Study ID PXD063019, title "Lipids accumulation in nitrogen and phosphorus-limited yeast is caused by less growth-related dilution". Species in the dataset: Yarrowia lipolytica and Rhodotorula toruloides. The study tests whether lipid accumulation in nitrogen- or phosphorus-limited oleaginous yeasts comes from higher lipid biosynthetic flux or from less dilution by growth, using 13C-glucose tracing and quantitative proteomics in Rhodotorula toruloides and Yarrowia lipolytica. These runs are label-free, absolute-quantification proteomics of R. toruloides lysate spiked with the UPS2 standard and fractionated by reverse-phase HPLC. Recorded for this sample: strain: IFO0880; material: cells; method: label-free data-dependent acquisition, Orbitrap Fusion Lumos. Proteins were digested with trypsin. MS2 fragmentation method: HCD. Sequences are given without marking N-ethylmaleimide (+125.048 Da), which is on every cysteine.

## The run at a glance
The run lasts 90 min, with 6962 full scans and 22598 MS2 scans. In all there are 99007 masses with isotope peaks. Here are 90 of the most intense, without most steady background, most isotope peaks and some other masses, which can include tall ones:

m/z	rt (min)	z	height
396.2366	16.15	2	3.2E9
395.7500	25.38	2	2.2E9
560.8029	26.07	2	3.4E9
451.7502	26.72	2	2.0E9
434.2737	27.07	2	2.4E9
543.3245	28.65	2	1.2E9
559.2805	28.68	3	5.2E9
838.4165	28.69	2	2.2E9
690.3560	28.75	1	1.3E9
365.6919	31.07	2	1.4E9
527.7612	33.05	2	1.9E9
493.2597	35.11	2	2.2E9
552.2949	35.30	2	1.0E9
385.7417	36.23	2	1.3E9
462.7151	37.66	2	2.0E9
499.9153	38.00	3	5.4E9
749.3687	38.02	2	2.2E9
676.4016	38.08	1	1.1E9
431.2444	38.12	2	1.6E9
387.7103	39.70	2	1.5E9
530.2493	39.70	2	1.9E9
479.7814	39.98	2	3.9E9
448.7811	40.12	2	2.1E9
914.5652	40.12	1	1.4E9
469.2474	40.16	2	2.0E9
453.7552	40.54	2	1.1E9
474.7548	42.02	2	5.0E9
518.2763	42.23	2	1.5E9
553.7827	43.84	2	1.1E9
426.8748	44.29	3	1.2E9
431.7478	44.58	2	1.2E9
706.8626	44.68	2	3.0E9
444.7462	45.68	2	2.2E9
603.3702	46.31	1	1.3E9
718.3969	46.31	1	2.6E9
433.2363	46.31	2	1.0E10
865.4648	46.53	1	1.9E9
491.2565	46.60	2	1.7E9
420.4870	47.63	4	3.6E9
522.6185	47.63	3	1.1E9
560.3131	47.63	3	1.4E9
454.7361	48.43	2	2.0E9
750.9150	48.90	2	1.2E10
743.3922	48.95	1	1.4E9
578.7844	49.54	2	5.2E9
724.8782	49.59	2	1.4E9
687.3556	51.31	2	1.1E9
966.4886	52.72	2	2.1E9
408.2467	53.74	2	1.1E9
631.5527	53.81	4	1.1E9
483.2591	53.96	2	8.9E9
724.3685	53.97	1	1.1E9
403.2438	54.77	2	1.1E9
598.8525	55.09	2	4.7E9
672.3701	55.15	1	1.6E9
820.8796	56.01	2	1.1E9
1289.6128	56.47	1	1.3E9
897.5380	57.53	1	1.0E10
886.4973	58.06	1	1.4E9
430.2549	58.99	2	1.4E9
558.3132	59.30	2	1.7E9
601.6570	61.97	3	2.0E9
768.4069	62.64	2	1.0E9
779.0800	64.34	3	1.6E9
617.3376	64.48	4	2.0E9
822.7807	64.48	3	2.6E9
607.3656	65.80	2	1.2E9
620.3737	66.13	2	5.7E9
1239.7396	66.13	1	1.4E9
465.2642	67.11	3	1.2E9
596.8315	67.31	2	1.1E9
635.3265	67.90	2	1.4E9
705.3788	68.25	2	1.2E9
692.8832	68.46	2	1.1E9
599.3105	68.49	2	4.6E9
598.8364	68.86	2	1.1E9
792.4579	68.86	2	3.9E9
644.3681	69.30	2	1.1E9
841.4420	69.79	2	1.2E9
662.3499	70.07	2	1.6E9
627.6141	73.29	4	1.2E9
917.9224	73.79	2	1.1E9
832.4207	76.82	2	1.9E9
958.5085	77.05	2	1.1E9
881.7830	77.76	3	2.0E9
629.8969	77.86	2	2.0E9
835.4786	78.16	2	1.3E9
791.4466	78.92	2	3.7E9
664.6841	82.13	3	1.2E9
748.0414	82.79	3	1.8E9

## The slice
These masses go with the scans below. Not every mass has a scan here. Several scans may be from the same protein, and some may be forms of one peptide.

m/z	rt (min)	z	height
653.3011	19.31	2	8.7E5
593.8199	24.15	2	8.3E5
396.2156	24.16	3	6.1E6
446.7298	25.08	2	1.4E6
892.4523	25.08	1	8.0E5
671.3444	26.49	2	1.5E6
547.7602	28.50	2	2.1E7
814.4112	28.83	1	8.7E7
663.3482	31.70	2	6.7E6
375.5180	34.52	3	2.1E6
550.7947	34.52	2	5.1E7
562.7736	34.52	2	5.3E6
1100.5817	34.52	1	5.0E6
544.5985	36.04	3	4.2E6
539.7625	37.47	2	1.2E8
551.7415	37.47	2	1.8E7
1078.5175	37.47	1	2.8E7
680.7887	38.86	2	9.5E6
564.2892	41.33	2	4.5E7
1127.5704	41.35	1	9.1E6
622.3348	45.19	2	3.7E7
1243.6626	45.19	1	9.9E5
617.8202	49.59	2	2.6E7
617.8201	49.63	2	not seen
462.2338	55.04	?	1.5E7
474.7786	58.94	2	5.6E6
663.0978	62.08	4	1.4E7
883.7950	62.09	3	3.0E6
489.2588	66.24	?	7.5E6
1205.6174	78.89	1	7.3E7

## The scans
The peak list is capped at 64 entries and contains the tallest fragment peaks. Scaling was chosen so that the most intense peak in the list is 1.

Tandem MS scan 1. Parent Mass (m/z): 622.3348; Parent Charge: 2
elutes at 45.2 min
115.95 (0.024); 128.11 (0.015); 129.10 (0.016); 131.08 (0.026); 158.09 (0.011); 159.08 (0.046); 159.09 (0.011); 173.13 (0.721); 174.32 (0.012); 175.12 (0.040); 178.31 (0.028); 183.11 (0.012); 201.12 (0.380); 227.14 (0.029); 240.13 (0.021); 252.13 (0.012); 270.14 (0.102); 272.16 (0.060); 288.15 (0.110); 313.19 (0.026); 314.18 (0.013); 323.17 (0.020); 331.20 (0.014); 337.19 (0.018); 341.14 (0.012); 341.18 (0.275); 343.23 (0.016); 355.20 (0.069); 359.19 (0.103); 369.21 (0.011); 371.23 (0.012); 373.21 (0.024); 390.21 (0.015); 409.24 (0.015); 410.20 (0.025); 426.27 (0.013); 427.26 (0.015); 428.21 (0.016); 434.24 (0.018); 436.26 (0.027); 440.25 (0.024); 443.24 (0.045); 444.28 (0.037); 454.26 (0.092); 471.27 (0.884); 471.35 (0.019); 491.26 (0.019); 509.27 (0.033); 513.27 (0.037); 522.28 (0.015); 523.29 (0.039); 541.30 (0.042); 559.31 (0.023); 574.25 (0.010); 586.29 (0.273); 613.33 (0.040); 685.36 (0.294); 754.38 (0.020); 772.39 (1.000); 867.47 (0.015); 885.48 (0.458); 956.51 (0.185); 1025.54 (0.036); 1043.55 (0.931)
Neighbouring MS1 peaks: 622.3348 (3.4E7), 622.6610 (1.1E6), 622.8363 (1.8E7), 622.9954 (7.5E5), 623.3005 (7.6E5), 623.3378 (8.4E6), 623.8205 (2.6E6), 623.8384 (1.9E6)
Interpreted peaks:
772.39,y_8
1043.55,y_11
471.27,y_5
173.13,a_2
885.48,y_9
201.12,b_2
685.36,y_7
341.18,b_4-H2O
586.29,y_6
956.51,y_10
288.15,b_3
359.19,b_4
270.14,b_3-H2O
454.26,b_5-H2O
272.16,internal SAL
159.08,internal SA
443.24,y_9++
541.30,b_6-H2O
175.12,y_1
613.33,precursor-H2O++
513.27,y_11-H2O++
1025.54,y_11-H2O
131.08,internal SA-CO
559.31,b_6
754.38,y_8-H2O
434.24,y_9-H2O++
867.47,y_9-H2O
522.28,y_11++
331.20,a_4
183.11,b_2-H2O
371.23,internal VSAL
158.09,y_1-NH3
Rank 1: TVSALSVDPAGAR
Assignment confidence: very high, 99%
Source protein: WD40-repeat-containing domain protein (AAT19DRAFT_14495, A0A2T0A7Y7)

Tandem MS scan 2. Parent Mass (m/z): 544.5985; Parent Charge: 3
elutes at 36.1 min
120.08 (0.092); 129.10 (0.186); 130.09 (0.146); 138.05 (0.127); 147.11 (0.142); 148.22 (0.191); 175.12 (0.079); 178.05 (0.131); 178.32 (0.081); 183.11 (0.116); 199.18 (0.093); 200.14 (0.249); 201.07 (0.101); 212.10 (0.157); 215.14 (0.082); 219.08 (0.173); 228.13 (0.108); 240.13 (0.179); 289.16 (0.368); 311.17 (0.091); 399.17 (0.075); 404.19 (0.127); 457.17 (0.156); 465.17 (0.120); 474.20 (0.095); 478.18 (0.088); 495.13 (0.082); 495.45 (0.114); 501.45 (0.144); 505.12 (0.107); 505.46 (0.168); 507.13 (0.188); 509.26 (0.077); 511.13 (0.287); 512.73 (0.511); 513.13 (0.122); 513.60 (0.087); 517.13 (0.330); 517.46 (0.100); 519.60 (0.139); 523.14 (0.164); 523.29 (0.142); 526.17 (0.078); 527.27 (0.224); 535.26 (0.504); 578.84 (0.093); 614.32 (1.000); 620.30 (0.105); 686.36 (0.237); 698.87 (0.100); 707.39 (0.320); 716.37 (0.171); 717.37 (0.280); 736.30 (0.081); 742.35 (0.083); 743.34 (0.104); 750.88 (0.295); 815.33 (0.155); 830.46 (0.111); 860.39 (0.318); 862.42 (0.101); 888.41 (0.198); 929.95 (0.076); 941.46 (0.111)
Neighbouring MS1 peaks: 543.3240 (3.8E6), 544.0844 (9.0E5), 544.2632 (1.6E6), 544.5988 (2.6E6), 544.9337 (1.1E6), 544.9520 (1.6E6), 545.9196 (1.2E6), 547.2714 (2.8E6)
Interpreted peaks: nothing assigned
Rank 1: unidentified

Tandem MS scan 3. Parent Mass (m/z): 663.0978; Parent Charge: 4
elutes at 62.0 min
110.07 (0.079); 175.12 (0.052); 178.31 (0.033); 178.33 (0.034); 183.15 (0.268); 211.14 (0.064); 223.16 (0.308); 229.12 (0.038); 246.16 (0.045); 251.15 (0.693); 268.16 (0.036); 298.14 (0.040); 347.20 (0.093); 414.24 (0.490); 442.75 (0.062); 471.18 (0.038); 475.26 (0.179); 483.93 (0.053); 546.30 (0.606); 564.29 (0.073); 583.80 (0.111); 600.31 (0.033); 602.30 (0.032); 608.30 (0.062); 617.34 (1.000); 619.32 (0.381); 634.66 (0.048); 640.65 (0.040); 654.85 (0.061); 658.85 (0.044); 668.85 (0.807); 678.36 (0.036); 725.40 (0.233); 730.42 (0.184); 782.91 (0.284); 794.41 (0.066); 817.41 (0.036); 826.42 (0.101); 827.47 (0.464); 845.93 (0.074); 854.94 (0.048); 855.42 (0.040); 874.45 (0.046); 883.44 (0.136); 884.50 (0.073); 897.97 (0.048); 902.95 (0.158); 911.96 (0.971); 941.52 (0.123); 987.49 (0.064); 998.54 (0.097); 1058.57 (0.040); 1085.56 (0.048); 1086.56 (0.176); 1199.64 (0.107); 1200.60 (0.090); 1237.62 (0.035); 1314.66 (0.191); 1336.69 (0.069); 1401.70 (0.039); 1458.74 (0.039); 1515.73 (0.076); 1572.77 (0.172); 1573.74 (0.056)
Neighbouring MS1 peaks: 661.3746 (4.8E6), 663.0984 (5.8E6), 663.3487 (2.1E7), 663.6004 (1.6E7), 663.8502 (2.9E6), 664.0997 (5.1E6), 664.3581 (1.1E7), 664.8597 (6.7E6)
Interpreted peaks:
617.34,y_6
911.96,b_18++
668.85,b_12++
251.15,b_2
546.30,y_5
414.24,y_8++
827.47,y_8
619.32,b_11++
223.16,a_2
782.91,b_14++
183.15,internal LP-CO
725.40,b_13++
730.42,y_7
475.26,y_4
902.95,b_18-H2O++
883.44,b_17++
941.52,y_10
583.80,b_10++
826.42,b_15++
998.54,y_11
347.20,y_3
1200.60,y_13
110.07,imm. H
845.93,b_16-H2O++
884.50,y_9
1336.69,b_12
211.14,internal LP
608.30,b_18+++
442.75,y_9++
483.93,b_13+++
175.12,y_1
1085.56,y_12
854.94,b_16++
874.45,b_17-H2O++
246.16,y_2
658.85,precursor-NH3++++
640.65,b_19+++
229.12,internal LD
817.41,b_15-H2O++
268.16,internal GPI
678.36,b_6
600.31,y_6-NH3
Rank 1: HLPSSRPYLDAVIDSGGGPIAAQTAR
Assignment confidence: very high, 99%
Source protein: BY PROTMAP: gi|647400261|emb|CDR45567.1| RHTO0S11e02058g1_1 [Rhodosporidium toruloides] (FGENESH: predicted gene_3.73, A0A0K3CEY4)

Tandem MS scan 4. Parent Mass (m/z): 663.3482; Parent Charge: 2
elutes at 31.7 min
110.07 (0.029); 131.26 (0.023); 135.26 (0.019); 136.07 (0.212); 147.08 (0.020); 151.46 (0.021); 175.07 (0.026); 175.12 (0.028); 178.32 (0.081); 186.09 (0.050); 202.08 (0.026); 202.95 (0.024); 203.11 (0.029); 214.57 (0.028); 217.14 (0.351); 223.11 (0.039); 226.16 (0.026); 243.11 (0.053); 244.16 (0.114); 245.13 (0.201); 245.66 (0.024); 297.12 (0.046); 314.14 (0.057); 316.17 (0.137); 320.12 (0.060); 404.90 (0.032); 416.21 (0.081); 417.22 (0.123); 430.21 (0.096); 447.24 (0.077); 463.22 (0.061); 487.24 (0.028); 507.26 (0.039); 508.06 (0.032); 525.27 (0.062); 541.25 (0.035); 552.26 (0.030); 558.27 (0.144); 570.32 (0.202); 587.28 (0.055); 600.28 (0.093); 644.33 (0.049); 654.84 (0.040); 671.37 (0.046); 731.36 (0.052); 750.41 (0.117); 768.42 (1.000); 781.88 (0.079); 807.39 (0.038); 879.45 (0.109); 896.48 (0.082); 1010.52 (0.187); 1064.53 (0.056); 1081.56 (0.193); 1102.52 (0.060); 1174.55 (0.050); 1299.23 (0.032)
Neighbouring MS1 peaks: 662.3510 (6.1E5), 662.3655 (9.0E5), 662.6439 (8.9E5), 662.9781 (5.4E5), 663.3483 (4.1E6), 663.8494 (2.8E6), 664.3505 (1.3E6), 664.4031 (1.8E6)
Interpreted peaks:
768.42,y_8
217.14,a_2
570.32,y_6
245.13,b_2
1081.56,y_11
1010.52,y_10
558.27,b_5
316.17,b_3
750.41,y_8-H2O
244.16,y_2
879.45,y_9-NH3
430.21,b_4
896.48,y_9
525.27,internal PTPAGT
314.14,internal ANQ
243.11,internal NQ
186.09,internal AN
671.37,y_7
541.25,b_5-NH3
226.16,y_2-H2O
Rank 1: MLANQPTPAGTPK
Assignment confidence: very high, 99%
Source protein: FGENESH: predicted gene_8.28 protein (FGENESH: predicted gene_8.28, A0A0K3CI63)

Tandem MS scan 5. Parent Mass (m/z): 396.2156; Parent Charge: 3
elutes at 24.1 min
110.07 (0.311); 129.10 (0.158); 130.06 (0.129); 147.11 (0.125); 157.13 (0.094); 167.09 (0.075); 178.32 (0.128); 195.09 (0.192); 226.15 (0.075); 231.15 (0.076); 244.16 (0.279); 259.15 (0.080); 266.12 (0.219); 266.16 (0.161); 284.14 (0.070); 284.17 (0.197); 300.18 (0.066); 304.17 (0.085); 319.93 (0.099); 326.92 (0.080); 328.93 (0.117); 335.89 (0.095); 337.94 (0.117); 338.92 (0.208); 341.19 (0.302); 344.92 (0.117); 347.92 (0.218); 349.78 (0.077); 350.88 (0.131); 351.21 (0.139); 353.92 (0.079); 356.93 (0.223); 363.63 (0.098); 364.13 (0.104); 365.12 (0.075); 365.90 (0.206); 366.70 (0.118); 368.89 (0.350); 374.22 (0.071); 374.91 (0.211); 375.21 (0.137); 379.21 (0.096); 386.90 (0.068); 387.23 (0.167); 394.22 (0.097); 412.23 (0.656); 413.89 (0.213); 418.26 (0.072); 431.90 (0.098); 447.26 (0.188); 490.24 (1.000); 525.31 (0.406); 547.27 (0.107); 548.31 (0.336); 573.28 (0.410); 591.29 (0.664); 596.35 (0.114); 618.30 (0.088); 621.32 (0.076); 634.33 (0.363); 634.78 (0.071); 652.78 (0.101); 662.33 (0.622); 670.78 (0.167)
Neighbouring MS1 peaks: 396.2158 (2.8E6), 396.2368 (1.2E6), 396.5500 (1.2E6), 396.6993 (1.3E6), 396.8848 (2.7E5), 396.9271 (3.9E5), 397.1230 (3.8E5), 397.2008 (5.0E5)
Interpreted peaks:
490.24,b_4
591.29,b_5
412.23,y_4
662.33,b_6
573.28,b_5-H2O
525.31,y_5
634.33,a_6
110.07,imm. H
341.19,y_3
266.12,internal AGH
284.17,y_2
195.09,internal GH
266.16,y_2-H2O
129.10,y_1-H2O
375.21,b_3
147.11,y_1
596.35,y_6
394.22,y_4-H2O
379.21,internal LAGH
167.09,internal GH-CO
Rank 1: RFADTALAGHK
Assignment confidence: very high, 99%
Source protein: BY PROTMAP: gi|647403442|emb|CDR49556.1| RHTO0S28e00342g1_1 [Rhodosporidium toruloides] (FGENESH: predicted gene_5.247, A0A0K3CI09)

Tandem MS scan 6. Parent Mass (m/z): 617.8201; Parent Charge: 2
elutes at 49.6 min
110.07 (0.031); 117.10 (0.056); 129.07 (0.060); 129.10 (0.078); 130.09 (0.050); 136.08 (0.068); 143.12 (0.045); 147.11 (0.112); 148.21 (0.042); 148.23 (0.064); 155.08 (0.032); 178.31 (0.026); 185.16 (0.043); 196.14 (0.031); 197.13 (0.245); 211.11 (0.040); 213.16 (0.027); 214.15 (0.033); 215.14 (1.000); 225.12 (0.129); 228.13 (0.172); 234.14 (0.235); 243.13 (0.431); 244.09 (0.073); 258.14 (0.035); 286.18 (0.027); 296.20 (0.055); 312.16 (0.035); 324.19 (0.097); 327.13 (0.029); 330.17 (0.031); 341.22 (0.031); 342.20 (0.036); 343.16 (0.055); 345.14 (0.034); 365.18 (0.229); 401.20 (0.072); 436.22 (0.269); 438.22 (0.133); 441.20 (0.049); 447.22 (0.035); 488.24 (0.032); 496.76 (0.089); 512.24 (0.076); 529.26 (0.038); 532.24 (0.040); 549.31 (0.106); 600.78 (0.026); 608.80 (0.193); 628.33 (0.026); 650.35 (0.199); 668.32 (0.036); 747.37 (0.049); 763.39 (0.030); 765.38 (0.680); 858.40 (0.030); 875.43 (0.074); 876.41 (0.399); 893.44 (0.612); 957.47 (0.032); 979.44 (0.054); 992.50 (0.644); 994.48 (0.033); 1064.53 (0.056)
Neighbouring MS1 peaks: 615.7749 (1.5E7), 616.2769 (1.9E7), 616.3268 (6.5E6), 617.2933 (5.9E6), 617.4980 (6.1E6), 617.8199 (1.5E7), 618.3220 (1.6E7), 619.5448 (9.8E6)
Interpreted peaks:
215.14,a_2
765.38,y_7
992.50,y_9
893.44,y_8
243.13,b_2
876.41,y_8-NH3
436.22,y_4
234.14,y_2
365.18,y_3
650.35,y_6
228.13,internal VQ
438.22,y_8-H2O++
225.12,b_2-H2O
147.11,y_1
549.31,y_5
324.19,b_3-H2O
496.76,y_9++
129.10,y_1-H2O
875.43,y_8-H2O
244.09,internal QD
401.20,internal DTLA
343.16,internal VQD
130.09,y_1-NH3
747.37,y_7-H2O
185.16,internal IV-CO
342.20,b_3
668.32,b_6-H2O
447.22,y_8++
312.16,internal DTL-H2O
345.14,internal QDT
488.24,y_9-NH3++
330.17,internal DTL
341.22,internal IVQ
327.13,internal QDT-H2O
286.18,internal TLA
213.16,internal IV
Rank 1: EIVQDTLAMSK
Assignment confidence: very high, 99%
Source protein: BY PROTMAP: gi|647403442|emb|CDR49556.1| RHTO0S28e00342g1_1 [Rhodosporidium toruloides] (FGENESH: predicted gene_5.247, A0A0K3CI09)

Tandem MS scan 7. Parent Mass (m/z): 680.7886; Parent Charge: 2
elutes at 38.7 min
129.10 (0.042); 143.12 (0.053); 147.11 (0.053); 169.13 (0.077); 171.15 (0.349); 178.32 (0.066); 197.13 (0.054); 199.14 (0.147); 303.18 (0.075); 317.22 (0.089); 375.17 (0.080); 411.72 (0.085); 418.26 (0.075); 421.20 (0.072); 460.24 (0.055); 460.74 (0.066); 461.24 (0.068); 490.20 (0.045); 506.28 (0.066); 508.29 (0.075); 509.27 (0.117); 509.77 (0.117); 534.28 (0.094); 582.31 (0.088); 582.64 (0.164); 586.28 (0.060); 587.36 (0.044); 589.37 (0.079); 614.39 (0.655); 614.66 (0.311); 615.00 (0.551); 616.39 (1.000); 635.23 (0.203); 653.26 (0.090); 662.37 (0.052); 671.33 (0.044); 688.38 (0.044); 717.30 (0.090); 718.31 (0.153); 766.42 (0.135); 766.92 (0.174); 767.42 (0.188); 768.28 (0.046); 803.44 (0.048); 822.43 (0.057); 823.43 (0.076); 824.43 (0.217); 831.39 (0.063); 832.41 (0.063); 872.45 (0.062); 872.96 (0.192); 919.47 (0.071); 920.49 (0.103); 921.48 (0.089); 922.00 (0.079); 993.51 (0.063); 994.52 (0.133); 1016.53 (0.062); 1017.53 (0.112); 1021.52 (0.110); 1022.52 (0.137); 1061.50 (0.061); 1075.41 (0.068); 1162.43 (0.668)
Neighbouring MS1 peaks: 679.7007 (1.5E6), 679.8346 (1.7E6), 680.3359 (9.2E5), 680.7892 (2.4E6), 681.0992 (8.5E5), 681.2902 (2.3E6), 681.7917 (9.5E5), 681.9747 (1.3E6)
Interpreted peaks:
1162.43,y_9
171.15,a_2
199.14,b_2
653.26,y_4
375.17,y_2
1075.41,y_8
147.11,y_1
768.28,y_5
490.20,y_3
129.10,y_1-H2O
Rank 1: VVSGSYDYDCK
Assignment confidence: very high, 99%
Source protein: WD40-repeat-containing domain protein (AAT19DRAFT_14495, A0A2T0A7Y7)

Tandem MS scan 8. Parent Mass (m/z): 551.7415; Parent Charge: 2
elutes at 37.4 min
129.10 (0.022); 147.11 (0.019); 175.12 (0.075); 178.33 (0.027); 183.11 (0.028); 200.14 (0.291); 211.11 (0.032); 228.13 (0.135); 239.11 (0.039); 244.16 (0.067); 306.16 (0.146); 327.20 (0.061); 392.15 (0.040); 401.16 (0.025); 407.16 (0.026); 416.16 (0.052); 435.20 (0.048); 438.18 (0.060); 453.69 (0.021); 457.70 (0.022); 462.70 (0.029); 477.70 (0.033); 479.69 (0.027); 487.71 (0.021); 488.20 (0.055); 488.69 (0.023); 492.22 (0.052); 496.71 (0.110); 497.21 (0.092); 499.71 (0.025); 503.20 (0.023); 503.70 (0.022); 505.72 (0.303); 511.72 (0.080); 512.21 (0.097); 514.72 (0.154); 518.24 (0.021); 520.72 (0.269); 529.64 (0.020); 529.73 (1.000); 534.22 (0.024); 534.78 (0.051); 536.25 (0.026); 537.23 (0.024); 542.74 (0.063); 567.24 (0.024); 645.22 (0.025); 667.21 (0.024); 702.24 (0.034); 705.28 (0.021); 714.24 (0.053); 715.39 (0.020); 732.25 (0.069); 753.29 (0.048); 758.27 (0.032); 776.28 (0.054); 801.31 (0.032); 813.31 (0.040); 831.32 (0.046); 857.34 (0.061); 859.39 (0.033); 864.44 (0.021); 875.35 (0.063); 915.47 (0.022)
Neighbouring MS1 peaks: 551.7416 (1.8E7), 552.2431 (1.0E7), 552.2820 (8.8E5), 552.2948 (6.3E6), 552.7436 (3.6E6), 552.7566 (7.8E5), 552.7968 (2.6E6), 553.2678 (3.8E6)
Interpreted peaks:
200.14,a_2
306.16,y_2
228.13,b_2
175.12,y_1
542.74,precursor-H2O++
875.35,y_7
857.34,y_7-H2O
327.20,b_3
438.18,y_7++
776.28,y_6
435.20,y_3
211.11,b_2-NH3
758.27,y_6-H2O
536.25,y_4
567.24,b_5
518.24,y_4-H2O
Rank 1: NLVSETEMR, carrying an aluminium ion in place of three protons (+23.958 Da) at an undetermined site
Assignment confidence: high, 90%
Source protein: 30S ribosomal protein S10 (FGENESH: predicted gene_9.434, A0A0K3CKL1)

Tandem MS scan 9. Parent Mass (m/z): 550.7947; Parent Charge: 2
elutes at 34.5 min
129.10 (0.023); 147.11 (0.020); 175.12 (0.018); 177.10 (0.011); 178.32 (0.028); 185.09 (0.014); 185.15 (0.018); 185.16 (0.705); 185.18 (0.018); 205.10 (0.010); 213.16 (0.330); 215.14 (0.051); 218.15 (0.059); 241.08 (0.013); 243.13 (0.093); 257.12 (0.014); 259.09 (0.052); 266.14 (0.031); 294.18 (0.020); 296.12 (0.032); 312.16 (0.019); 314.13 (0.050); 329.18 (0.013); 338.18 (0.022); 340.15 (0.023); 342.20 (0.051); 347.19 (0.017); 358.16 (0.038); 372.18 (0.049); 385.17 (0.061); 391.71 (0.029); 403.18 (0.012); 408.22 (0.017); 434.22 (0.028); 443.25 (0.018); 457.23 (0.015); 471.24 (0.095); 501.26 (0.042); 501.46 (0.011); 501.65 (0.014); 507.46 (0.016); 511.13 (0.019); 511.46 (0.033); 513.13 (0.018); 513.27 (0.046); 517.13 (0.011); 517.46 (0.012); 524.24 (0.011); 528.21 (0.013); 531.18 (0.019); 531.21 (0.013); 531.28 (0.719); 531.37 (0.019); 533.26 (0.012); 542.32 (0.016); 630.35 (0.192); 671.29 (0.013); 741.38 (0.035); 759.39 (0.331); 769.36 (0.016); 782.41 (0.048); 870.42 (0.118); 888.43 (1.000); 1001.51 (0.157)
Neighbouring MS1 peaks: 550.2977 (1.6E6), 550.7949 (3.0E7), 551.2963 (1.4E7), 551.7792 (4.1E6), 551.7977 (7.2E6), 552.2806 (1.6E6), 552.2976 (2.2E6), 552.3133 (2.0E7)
Interpreted peaks:
888.43,y_8
531.28,y_5
185.16,a_2
759.39,y_7
213.16,b_2
630.35,y_6
1001.51,y_9
870.42,y_8-H2O
471.24,b_4
243.13,internal LE
385.17,internal PSEA
218.15,y_2
259.09,internal EE
342.20,b_3
215.14,internal LE-CO
314.13,internal PSE
372.18,internal LEE
513.27,y_5-H2O
501.26,y_9++
358.16,internal EEV
741.38,y_7-H2O
296.12,internal PSE-H2O
266.14,y_5++
434.22,y_4
129.10,y_1-H2O
340.15,internal EEV-H2O
147.11,y_1
443.25,a_4
347.19,y_3
185.09,internal PS
241.08,internal EE-H2O
329.18,y_3-H2O
Rank 1: VLEEVPSEAK
Assignment confidence: very high, 99%
Source protein: 30S ribosomal protein S10 (FGENESH: predicted gene_9.434, A0A0K3CKL1)

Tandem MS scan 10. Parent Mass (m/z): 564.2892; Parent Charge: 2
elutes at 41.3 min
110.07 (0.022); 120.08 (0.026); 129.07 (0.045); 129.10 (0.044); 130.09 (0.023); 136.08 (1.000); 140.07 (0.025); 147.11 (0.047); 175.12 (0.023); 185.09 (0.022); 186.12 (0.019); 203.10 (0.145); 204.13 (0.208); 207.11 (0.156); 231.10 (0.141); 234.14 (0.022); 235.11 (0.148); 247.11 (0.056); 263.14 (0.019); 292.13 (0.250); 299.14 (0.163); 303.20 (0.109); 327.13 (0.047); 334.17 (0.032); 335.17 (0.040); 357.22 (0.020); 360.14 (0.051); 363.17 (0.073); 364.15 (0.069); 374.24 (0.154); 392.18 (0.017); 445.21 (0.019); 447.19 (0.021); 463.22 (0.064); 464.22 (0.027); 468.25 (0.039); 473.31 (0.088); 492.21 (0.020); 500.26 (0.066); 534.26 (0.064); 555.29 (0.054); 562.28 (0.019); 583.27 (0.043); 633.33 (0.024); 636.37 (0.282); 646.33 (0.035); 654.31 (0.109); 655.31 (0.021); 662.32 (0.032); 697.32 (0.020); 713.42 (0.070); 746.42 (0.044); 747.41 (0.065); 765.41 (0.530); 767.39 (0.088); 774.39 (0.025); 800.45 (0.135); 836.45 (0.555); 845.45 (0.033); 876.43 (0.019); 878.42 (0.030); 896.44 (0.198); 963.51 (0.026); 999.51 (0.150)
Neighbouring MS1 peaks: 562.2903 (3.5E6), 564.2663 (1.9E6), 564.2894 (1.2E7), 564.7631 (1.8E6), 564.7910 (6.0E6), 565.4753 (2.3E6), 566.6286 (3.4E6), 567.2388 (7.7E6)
Interpreted peaks:
136.08,imm. Y
836.45,y_8
765.41,y_7
636.37,y_6
292.13,b_3
204.13,y_2
207.11,internal AY-CO
374.24,y_4
999.51,y_9
235.11,internal AY
303.20,y_3
473.31,y_5
363.17,b_4
364.15,internal YAE
500.26,y_9++
747.41,y_7-H2O
463.22,internal AEYV
555.29,precursor-H2O++
147.11,y_1
129.07,b_2
129.10,y_1-H2O
335.17,a_4
334.17,internal YVA
464.22,a_5
130.09,y_1-NH3
357.22,y_4-NH3
492.21,b_5
186.12,y_2-H2O
263.14,internal YV
392.18,internal EYV
Rank 1: GAYAEYVAVGK
Assignment confidence: very high, 99%
Source protein: BY PROTMAP: gi|647400261|emb|CDR45567.1| RHTO0S11e02058g1_1 [Rhodosporidium toruloides] (FGENESH: predicted gene_3.73, A0A0K3CEY4)
Likely interfering peptide: TEELADSFSK, 2+, precursor 563.77. Ions: b_2 231.10, y_2 234.14, b_3 360.14, y_4 468.25, y_5 583.27, y_6 654.31, y_7 767.39, y_8 896.44

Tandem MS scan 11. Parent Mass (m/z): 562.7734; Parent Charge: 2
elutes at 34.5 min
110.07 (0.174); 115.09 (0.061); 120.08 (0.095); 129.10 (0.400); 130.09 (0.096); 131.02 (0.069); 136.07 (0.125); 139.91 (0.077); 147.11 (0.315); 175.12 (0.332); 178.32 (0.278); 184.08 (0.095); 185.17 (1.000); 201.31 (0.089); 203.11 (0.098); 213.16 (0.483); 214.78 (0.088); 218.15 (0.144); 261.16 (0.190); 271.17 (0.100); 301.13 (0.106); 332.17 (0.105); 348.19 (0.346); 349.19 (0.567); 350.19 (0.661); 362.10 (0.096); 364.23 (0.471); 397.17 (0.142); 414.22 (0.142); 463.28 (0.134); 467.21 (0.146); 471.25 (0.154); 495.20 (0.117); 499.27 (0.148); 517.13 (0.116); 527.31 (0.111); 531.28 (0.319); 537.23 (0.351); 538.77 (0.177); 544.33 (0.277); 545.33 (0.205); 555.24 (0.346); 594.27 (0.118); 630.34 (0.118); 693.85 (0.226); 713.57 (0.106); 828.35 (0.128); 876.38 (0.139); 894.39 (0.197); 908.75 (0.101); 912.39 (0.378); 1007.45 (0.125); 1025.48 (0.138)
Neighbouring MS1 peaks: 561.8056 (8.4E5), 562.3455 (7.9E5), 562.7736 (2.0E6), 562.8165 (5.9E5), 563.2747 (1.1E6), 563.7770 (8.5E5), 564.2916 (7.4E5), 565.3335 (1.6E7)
Relative to scan 9, the neutral mass is about 23.96 Da heavier. Recurring here: scan 9's b_2, y_1, y_2, y_5 and y_6. Moved by the same mass: scan 9's b_4 to 495.20, y_8 to 912.39, y_9 to 1025.48.
Interpreted peaks:
185.17,a_2
213.16,b_2
129.10,y_1-H2O
912.39,y_8
531.28,y_5
147.11,y_1
894.39,y_8-H2O
467.21,a_4
218.15,y_2
1025.48,y_9
1007.45,y_9-H2O
594.27,b_5
630.34,y_6
495.20,b_4
130.09,y_1-NH3
Rank 1: VLEEVPSEAK + an aluminium ion in place of three protons (+23.958 Da) (site open)
Assignment confidence: high, 90%
Source protein: 30S ribosomal protein S10 (FGENESH: predicted gene_9.434, A0A0K3CKL1)

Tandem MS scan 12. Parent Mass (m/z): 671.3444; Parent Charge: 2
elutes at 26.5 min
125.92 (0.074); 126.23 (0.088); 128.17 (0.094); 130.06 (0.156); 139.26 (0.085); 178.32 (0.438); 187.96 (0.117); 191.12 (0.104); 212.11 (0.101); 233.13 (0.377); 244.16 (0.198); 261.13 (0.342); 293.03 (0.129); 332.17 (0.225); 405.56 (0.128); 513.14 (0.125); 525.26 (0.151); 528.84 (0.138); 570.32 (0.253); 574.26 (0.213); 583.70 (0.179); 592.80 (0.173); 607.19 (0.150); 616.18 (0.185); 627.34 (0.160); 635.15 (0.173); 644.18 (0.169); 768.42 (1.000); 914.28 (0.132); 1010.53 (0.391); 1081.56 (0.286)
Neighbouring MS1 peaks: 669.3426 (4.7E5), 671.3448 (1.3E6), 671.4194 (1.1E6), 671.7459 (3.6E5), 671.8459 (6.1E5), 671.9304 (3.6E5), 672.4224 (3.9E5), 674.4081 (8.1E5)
Against scan 4, the neutral mass is about 15.99 Da heavier. Shared peaks include that scan's y_2, y_6, y_8, y_10 and y_11. Moved by the same mass: that scan's b_2 to 261.13, b_3 to 332.17, b_5 to 574.26.
Interpreted peaks:
768.42,y_8
1010.53,y_10
233.13,a_2
261.13,b_2
1081.56,y_11
570.32,y_6
332.17,b_3
574.26,b_5
244.16,y_2
Rank 1: M[+15.9949]LANQPTPAGTPK
Assignment confidence: high, 90%
Source protein: FGENESH: predicted gene_8.28 protein (FGENESH: predicted gene_8.28, A0A0K3CI63)

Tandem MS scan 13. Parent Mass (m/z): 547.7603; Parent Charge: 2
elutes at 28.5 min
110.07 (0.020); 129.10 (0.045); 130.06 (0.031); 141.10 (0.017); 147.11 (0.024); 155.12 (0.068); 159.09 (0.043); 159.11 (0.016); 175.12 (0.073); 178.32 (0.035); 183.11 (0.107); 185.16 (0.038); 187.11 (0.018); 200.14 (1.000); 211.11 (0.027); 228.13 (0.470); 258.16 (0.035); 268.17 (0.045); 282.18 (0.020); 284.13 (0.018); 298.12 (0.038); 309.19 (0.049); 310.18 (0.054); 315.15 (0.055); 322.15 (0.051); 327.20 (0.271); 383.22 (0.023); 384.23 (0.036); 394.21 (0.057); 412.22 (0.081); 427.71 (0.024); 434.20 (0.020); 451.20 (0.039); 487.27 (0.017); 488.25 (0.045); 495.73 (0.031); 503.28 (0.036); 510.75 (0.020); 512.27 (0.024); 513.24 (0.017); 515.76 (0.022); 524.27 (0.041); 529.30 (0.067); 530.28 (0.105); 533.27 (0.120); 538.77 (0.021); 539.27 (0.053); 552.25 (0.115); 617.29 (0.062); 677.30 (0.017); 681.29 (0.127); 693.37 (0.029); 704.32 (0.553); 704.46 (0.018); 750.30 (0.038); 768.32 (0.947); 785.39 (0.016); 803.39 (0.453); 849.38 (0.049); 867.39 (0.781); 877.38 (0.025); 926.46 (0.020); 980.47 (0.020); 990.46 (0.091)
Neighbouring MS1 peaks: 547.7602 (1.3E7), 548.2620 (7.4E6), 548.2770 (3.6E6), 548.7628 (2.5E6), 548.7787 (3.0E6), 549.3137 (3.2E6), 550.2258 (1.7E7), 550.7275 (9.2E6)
Relative to scan 8, this peptide measures about 7.96 Da lighter. Recurring here: scan 8's b_2, b_3 and y_1. Shifted by that mass: that scan's y_6 to 768.32, y_7 to 867.39.
Interpreted peaks:
200.14,a_2
768.32,y_6
867.39,y_7
704.32,y_6-CH4SO
228.13,b_2
803.39,y_7-CH4SO
327.20,b_3
681.29,y_5
552.25,y_4
175.12,y_1
617.29,y_5-CH4SO
310.18,b_3-NH3
322.15,y_2
309.19,b_3-H2O
849.38,y_7-H2O
488.25,y_4-CH4SO
451.20,y_3
750.30,y_6-H2O
258.16,y_2-CH4SO
211.11,b_2-NH3
515.76,precursor-CH4SO++
980.47,y_8
187.11,internal VS
159.11,internal VS-CO
Rank 1: NLVSETEM[+15.9949]R
Assignment confidence: very high, 99%
Source protein: 30S ribosomal protein S10 (FGENESH: predicted gene_9.434, A0A0K3CKL1)

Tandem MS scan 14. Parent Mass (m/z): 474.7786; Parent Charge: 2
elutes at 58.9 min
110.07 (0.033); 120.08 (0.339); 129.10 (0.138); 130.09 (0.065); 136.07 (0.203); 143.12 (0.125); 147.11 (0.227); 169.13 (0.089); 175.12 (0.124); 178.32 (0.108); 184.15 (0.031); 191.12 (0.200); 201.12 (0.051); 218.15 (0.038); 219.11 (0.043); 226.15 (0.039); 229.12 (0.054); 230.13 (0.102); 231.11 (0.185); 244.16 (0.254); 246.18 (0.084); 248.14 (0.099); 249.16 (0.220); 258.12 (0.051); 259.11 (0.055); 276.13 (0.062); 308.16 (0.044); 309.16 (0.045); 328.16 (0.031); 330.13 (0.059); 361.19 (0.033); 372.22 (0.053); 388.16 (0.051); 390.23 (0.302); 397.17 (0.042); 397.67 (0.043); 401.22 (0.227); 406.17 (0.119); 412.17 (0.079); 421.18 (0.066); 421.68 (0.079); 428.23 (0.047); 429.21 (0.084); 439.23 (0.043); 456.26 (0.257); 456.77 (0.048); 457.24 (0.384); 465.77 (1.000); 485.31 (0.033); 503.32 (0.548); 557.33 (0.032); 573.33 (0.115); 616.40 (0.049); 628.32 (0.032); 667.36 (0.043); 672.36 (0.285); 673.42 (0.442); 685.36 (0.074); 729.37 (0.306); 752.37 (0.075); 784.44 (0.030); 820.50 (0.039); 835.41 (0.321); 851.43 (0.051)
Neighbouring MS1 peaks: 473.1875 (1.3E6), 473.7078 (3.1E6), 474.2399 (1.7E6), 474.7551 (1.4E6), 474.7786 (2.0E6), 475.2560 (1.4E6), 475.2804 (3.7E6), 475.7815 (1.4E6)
Interpreted peaks:
465.77,precursor-H2O++
503.32,y_5
673.42,y_7
120.08,imm. F
390.23,y_4
147.11,y_1
129.10,y_1-H2O
248.14,a_2
429.21,b_4-NH3
246.18,y_2
685.36,b_7-H2O
130.09,y_1-NH3
276.13,b_2
259.11,b_2-NH3
372.22,y_4-H2O
258.12,b_2-H2O
616.40,y_6
428.23,b_4-H2O
820.50,y_8
485.31,y_5-H2O
784.44,b_8-H2O
Rank 1: QFGILGSVK
Assignment confidence: very high, 99%
Source protein: BY PROTMAP: gi|647400261|emb|CDR45567.1| RHTO0S11e02058g1_1 [Rhodosporidium toruloides] (FGENESH: predicted gene_3.73, A0A0K3CEY4)

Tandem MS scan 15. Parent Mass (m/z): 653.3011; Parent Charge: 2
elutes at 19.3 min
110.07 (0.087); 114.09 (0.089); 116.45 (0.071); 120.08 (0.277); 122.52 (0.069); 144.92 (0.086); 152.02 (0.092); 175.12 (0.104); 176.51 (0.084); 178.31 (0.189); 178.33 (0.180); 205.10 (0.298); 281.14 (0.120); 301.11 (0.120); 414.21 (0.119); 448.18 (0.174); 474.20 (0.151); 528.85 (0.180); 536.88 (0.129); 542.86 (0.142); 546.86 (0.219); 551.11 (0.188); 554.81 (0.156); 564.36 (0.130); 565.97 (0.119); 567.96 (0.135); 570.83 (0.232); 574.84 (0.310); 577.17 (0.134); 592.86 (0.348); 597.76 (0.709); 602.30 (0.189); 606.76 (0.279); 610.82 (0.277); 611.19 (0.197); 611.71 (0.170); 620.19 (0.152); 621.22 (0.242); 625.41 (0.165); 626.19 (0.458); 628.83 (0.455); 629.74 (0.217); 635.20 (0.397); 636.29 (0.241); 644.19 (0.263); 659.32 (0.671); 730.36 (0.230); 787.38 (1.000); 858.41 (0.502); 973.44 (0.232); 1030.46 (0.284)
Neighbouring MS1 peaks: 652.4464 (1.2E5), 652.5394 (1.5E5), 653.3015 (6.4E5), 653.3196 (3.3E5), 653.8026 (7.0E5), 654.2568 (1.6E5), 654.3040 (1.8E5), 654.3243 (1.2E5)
Interpreted peaks:
787.38,y_9
659.32,y_7
858.41,y_10
205.10,b_2
1030.46,y_12
120.08,imm. F
973.44,y_11
730.36,y_8
602.30,y_6
448.18,b_5
301.11,internal GAGD
175.12,y_1
Rank 1: FGAGDAGAGGGQQGR
Assignment confidence: very high, 99%
Source protein: Uncharacterized protein (AAT19DRAFT_12179, A0A2T0AFG8)

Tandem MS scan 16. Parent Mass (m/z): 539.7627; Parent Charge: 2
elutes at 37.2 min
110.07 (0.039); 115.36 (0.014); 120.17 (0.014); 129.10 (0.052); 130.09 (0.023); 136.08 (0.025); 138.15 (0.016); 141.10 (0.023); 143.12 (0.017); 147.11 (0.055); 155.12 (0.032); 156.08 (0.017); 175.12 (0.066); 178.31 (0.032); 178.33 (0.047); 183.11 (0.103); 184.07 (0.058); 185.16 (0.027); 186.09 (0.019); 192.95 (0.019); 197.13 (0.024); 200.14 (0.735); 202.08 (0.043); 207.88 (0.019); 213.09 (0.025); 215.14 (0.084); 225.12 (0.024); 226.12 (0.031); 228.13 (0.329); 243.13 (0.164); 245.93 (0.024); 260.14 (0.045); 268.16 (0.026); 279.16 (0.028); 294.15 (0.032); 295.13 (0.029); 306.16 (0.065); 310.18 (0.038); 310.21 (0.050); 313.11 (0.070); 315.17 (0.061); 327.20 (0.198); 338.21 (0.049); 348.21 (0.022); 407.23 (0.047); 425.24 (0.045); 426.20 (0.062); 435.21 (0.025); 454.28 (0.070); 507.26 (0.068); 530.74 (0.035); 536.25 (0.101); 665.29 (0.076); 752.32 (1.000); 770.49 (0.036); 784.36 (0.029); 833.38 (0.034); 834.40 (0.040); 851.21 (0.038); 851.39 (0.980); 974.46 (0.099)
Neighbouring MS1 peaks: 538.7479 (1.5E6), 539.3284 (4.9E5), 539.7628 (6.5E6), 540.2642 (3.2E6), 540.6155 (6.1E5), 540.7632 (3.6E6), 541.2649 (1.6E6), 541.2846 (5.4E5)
Against scan 13, the neutral mass is about 16.00 Da lighter. Recurring here: that scan's b_2, b_3 and y_1. Moved by the same mass: that scan's y_2 to 306.16, y_4 to 536.25, y_5 to 665.29, y_6 to 752.32, y_7 to 851.39.
Interpreted peaks:
752.32,y_6
851.39,y_7
200.14,a_2
228.13,b_2
327.20,b_3
536.25,y_4
665.29,y_5
175.12,y_1
306.16,y_2
426.20,y_7++
310.18,b_3-NH3
833.38,y_7-H2O
Rank 1: NLVSETEMR
Assignment confidence: very high, 99%
Source protein: 30S ribosomal protein S10 (FGENESH: predicted gene_9.434, A0A0K3CKL1)

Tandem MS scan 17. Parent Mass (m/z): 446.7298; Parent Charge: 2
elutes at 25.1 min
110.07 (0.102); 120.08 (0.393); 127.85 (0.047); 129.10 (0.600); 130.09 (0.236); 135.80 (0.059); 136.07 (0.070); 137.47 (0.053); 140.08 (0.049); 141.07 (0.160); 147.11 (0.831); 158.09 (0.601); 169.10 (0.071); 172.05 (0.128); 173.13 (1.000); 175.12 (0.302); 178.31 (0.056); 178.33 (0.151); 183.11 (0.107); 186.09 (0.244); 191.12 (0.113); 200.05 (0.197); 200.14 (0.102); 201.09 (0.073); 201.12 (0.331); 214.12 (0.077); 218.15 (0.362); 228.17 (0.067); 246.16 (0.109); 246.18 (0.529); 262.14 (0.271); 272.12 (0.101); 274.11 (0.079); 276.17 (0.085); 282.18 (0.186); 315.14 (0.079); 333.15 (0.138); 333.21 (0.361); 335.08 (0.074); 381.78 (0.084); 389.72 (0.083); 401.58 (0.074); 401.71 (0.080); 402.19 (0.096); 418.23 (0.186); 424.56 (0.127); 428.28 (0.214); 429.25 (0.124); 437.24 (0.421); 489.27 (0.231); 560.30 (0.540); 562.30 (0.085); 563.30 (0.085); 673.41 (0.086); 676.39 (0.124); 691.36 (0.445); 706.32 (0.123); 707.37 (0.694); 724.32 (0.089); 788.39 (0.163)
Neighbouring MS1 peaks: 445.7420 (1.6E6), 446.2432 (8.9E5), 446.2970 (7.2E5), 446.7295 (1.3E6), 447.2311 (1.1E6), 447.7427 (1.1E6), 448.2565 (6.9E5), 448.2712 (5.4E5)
Interpreted peaks:
147.11,y_1
707.37,y_7
158.09,a_2
129.10,y_1-H2O
560.30,y_6
120.08,imm. F
218.15,y_2
201.12,y_2-NH3
186.09,b_2
130.09,y_1-NH3
489.27,y_5
418.23,y_4
333.15,b_3
200.14,y_2-H2O
272.12,internal AAE
214.12,internal AAA
Rank 1: NAFAAAEAK
Assignment confidence: high, 95%
Source protein: BD-FAE-like domain-containing protein (AAT19DRAFT_10688, A0A2S9ZZF1)

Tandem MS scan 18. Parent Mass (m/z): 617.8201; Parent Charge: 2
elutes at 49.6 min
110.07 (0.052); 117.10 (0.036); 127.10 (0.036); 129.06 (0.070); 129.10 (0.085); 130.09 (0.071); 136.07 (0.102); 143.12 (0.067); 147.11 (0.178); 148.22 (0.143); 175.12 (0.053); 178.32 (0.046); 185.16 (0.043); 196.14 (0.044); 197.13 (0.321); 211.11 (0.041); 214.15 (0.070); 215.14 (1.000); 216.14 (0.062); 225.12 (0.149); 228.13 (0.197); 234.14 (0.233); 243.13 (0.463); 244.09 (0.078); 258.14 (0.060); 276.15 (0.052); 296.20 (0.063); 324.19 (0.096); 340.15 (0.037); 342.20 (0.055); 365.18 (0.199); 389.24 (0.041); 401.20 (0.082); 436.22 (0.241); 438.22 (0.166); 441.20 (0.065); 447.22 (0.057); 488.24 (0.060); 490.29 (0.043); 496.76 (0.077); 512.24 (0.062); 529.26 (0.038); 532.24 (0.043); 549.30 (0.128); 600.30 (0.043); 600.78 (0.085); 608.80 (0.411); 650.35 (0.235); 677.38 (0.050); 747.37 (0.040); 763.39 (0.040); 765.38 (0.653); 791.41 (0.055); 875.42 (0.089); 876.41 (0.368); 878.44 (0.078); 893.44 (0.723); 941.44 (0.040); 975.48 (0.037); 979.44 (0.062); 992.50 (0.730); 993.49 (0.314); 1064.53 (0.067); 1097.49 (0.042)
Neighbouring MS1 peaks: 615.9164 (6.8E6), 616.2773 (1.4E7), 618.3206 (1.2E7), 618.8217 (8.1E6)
Same precursor as scan 6 and at about the same time. Shared peaks include that scan's y_4, y_5, y_6, y_7, y_8, y_8++, y_9 and y_9++.
Interpreted peaks:
215.14,a_2
992.50,y_9
893.44,y_8
765.38,y_7
243.13,b_2
876.41,y_8-NH3
436.22,y_4
650.35,y_6
234.14,y_2
365.18,y_3
228.13,internal VQ
147.11,y_1
438.22,y_8-H2O++
225.12,b_2-H2O
549.30,y_5
324.19,b_3-H2O
875.42,y_8-H2O
129.10,y_1-H2O
401.20,internal DTLA
244.09,internal QD
496.76,y_9++
130.09,y_1-NH3
488.24,y_9-NH3++
447.22,y_8++
342.20,b_3
747.37,y_7-H2O
975.48,y_9-NH3
Rank 1: EIVQDTLAMSK
Assignment confidence: very high, 99%
Source protein: BY PROTMAP: gi|647403442|emb|CDR49556.1| RHTO0S28e00342g1_1 [Rhodosporidium toruloides] (FGENESH: predicted gene_5.247, A0A0K3CI09)

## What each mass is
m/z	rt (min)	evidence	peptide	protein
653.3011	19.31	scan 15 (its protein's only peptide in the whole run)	FGAGDAGAGGGQQGR	Uncharacterized protein (A0A2T0AFG8) (rests on one peptide)
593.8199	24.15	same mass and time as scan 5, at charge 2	RFADTALAGHK	BY PROTMAP: gi|647403442|emb|CDR49556.1| RHTO0S28e00342g1_1 [Rhodosporidium toruloides] (A0A0K3CI09)
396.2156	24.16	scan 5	RFADTALAGHK	BY PROTMAP: gi|647403442|emb|CDR49556.1| RHTO0S28e00342g1_1 [Rhodosporidium toruloides] (A0A0K3CI09)
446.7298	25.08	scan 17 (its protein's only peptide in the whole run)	NAFAAAEAK	BD-FAE-like domain-containing protein (A0A2S9ZZF1) (rests on one peptide)
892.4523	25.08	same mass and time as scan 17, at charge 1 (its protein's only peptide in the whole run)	NAFAAAEAK	BD-FAE-like domain-containing protein (A0A2S9ZZF1) (rests on one peptide)
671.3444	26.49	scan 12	M[+15.9949]LANQPTPAGTPK	FGENESH: predicted gene_8.28 protein (A0A0K3CI63)
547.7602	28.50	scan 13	NLVSETEM[+15.9949]R	30S ribosomal protein S10 (A0A0K3CKL1)
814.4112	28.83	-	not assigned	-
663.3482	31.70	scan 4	MLANQPTPAGTPK	FGENESH: predicted gene_8.28 protein (A0A0K3CI63)
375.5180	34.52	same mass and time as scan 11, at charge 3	VLEEVPSEAK + an aluminium ion in place of three protons (+23.958 Da) (site open)	30S ribosomal protein S10 (A0A0K3CKL1)
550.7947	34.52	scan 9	VLEEVPSEAK	30S ribosomal protein S10 (A0A0K3CKL1)
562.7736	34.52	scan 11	VLEEVPSEAK and an aluminium ion in place of three protons (+23.958 Da), position not fixed by the fragments	30S ribosomal protein S10 (A0A0K3CKL1)
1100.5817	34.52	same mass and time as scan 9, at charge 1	VLEEVPSEAK	30S ribosomal protein S10 (A0A0K3CKL1)
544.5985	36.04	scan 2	not assigned	-
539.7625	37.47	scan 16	NLVSETEMR	30S ribosomal protein S10 (A0A0K3CKL1)
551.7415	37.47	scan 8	NLVSETEMR plus an aluminium ion in place of three protons (+23.958 Da), site not determined	30S ribosomal protein S10 (A0A0K3CKL1)
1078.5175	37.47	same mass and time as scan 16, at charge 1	NLVSETEMR	30S ribosomal protein S10 (A0A0K3CKL1)
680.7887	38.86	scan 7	VVSGSYDYDCK	WD40-repeat-containing domain protein (A0A2T0A7Y7)
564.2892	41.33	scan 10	GAYAEYVAVGK	BY PROTMAP: gi|647400261|emb|CDR45567.1| RHTO0S11e02058g1_1 [Rhodosporidium toruloides] (A0A0K3CEY4)
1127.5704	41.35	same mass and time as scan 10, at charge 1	GAYAEYVAVGK	BY PROTMAP: gi|647400261|emb|CDR45567.1| RHTO0S11e02058g1_1 [Rhodosporidium toruloides] (A0A0K3CEY4)
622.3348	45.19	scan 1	TVSALSVDPAGAR	WD40-repeat-containing domain protein (A0A2T0A7Y7)
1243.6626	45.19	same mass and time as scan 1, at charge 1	TVSALSVDPAGAR	WD40-repeat-containing domain protein (A0A2T0A7Y7)
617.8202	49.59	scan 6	EIVQDTLAMSK	BY PROTMAP: gi|647403442|emb|CDR49556.1| RHTO0S28e00342g1_1 [Rhodosporidium toruloides] (A0A0K3CI09)
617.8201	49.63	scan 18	EIVQDTLAMSK	BY PROTMAP: gi|647403442|emb|CDR49556.1| RHTO0S28e00342g1_1 [Rhodosporidium toruloides] (A0A0K3CI09)
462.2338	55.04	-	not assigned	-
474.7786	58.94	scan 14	QFGILGSVK	BY PROTMAP: gi|647400261|emb|CDR45567.1| RHTO0S11e02058g1_1 [Rhodosporidium toruloides] (A0A0K3CEY4)
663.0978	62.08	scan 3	HLPSSRPYLDAVIDSGGGPIAAQTAR	BY PROTMAP: gi|647400261|emb|CDR45567.1| RHTO0S11e02058g1_1 [Rhodosporidium toruloides] (A0A0K3CEY4)
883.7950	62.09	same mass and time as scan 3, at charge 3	HLPSSRPYLDAVIDSGGGPIAAQTAR	BY PROTMAP: gi|647400261|emb|CDR45567.1| RHTO0S11e02058g1_1 [Rhodosporidium toruloides] (A0A0K3CEY4)
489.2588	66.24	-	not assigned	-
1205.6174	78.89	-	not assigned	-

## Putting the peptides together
- Scans 1 and 7: 2 peptides of WD40-repeat-containing domain protein (AAT19DRAFT_14495, A0A2T0A7Y7). These scans cover residues 97-120 of its 621 residues.
- Scans 3, 10 and 14: 3 peptides of BY PROTMAP: gi|647400261|emb|CDR45567.1| RHTO0S11e02058g1_1 [Rhodosporidium toruloides] (FGENESH: predicted gene_3.73, A0A0K3CEY4). These scans cover residues 124-132, 138-148 and 249-274 of its 371 residues.
- Scans 5, 6 and 18: 2 peptides of BY PROTMAP: gi|647403442|emb|CDR49556.1| RHTO0S28e00342g1_1 [Rhodosporidium toruloides] (FGENESH: predicted gene_5.247, A0A0K3CI09). These scans cover residues 698-708 and 886-896 of its 1715 residues.
- Scans 8, 9, 11, 13 and 16: 2 peptides of 30S ribosomal protein S10 (FGENESH: predicted gene_9.434, A0A0K3CKL1). These scans cover residues 213-221 and 276-285 of its 295 residues.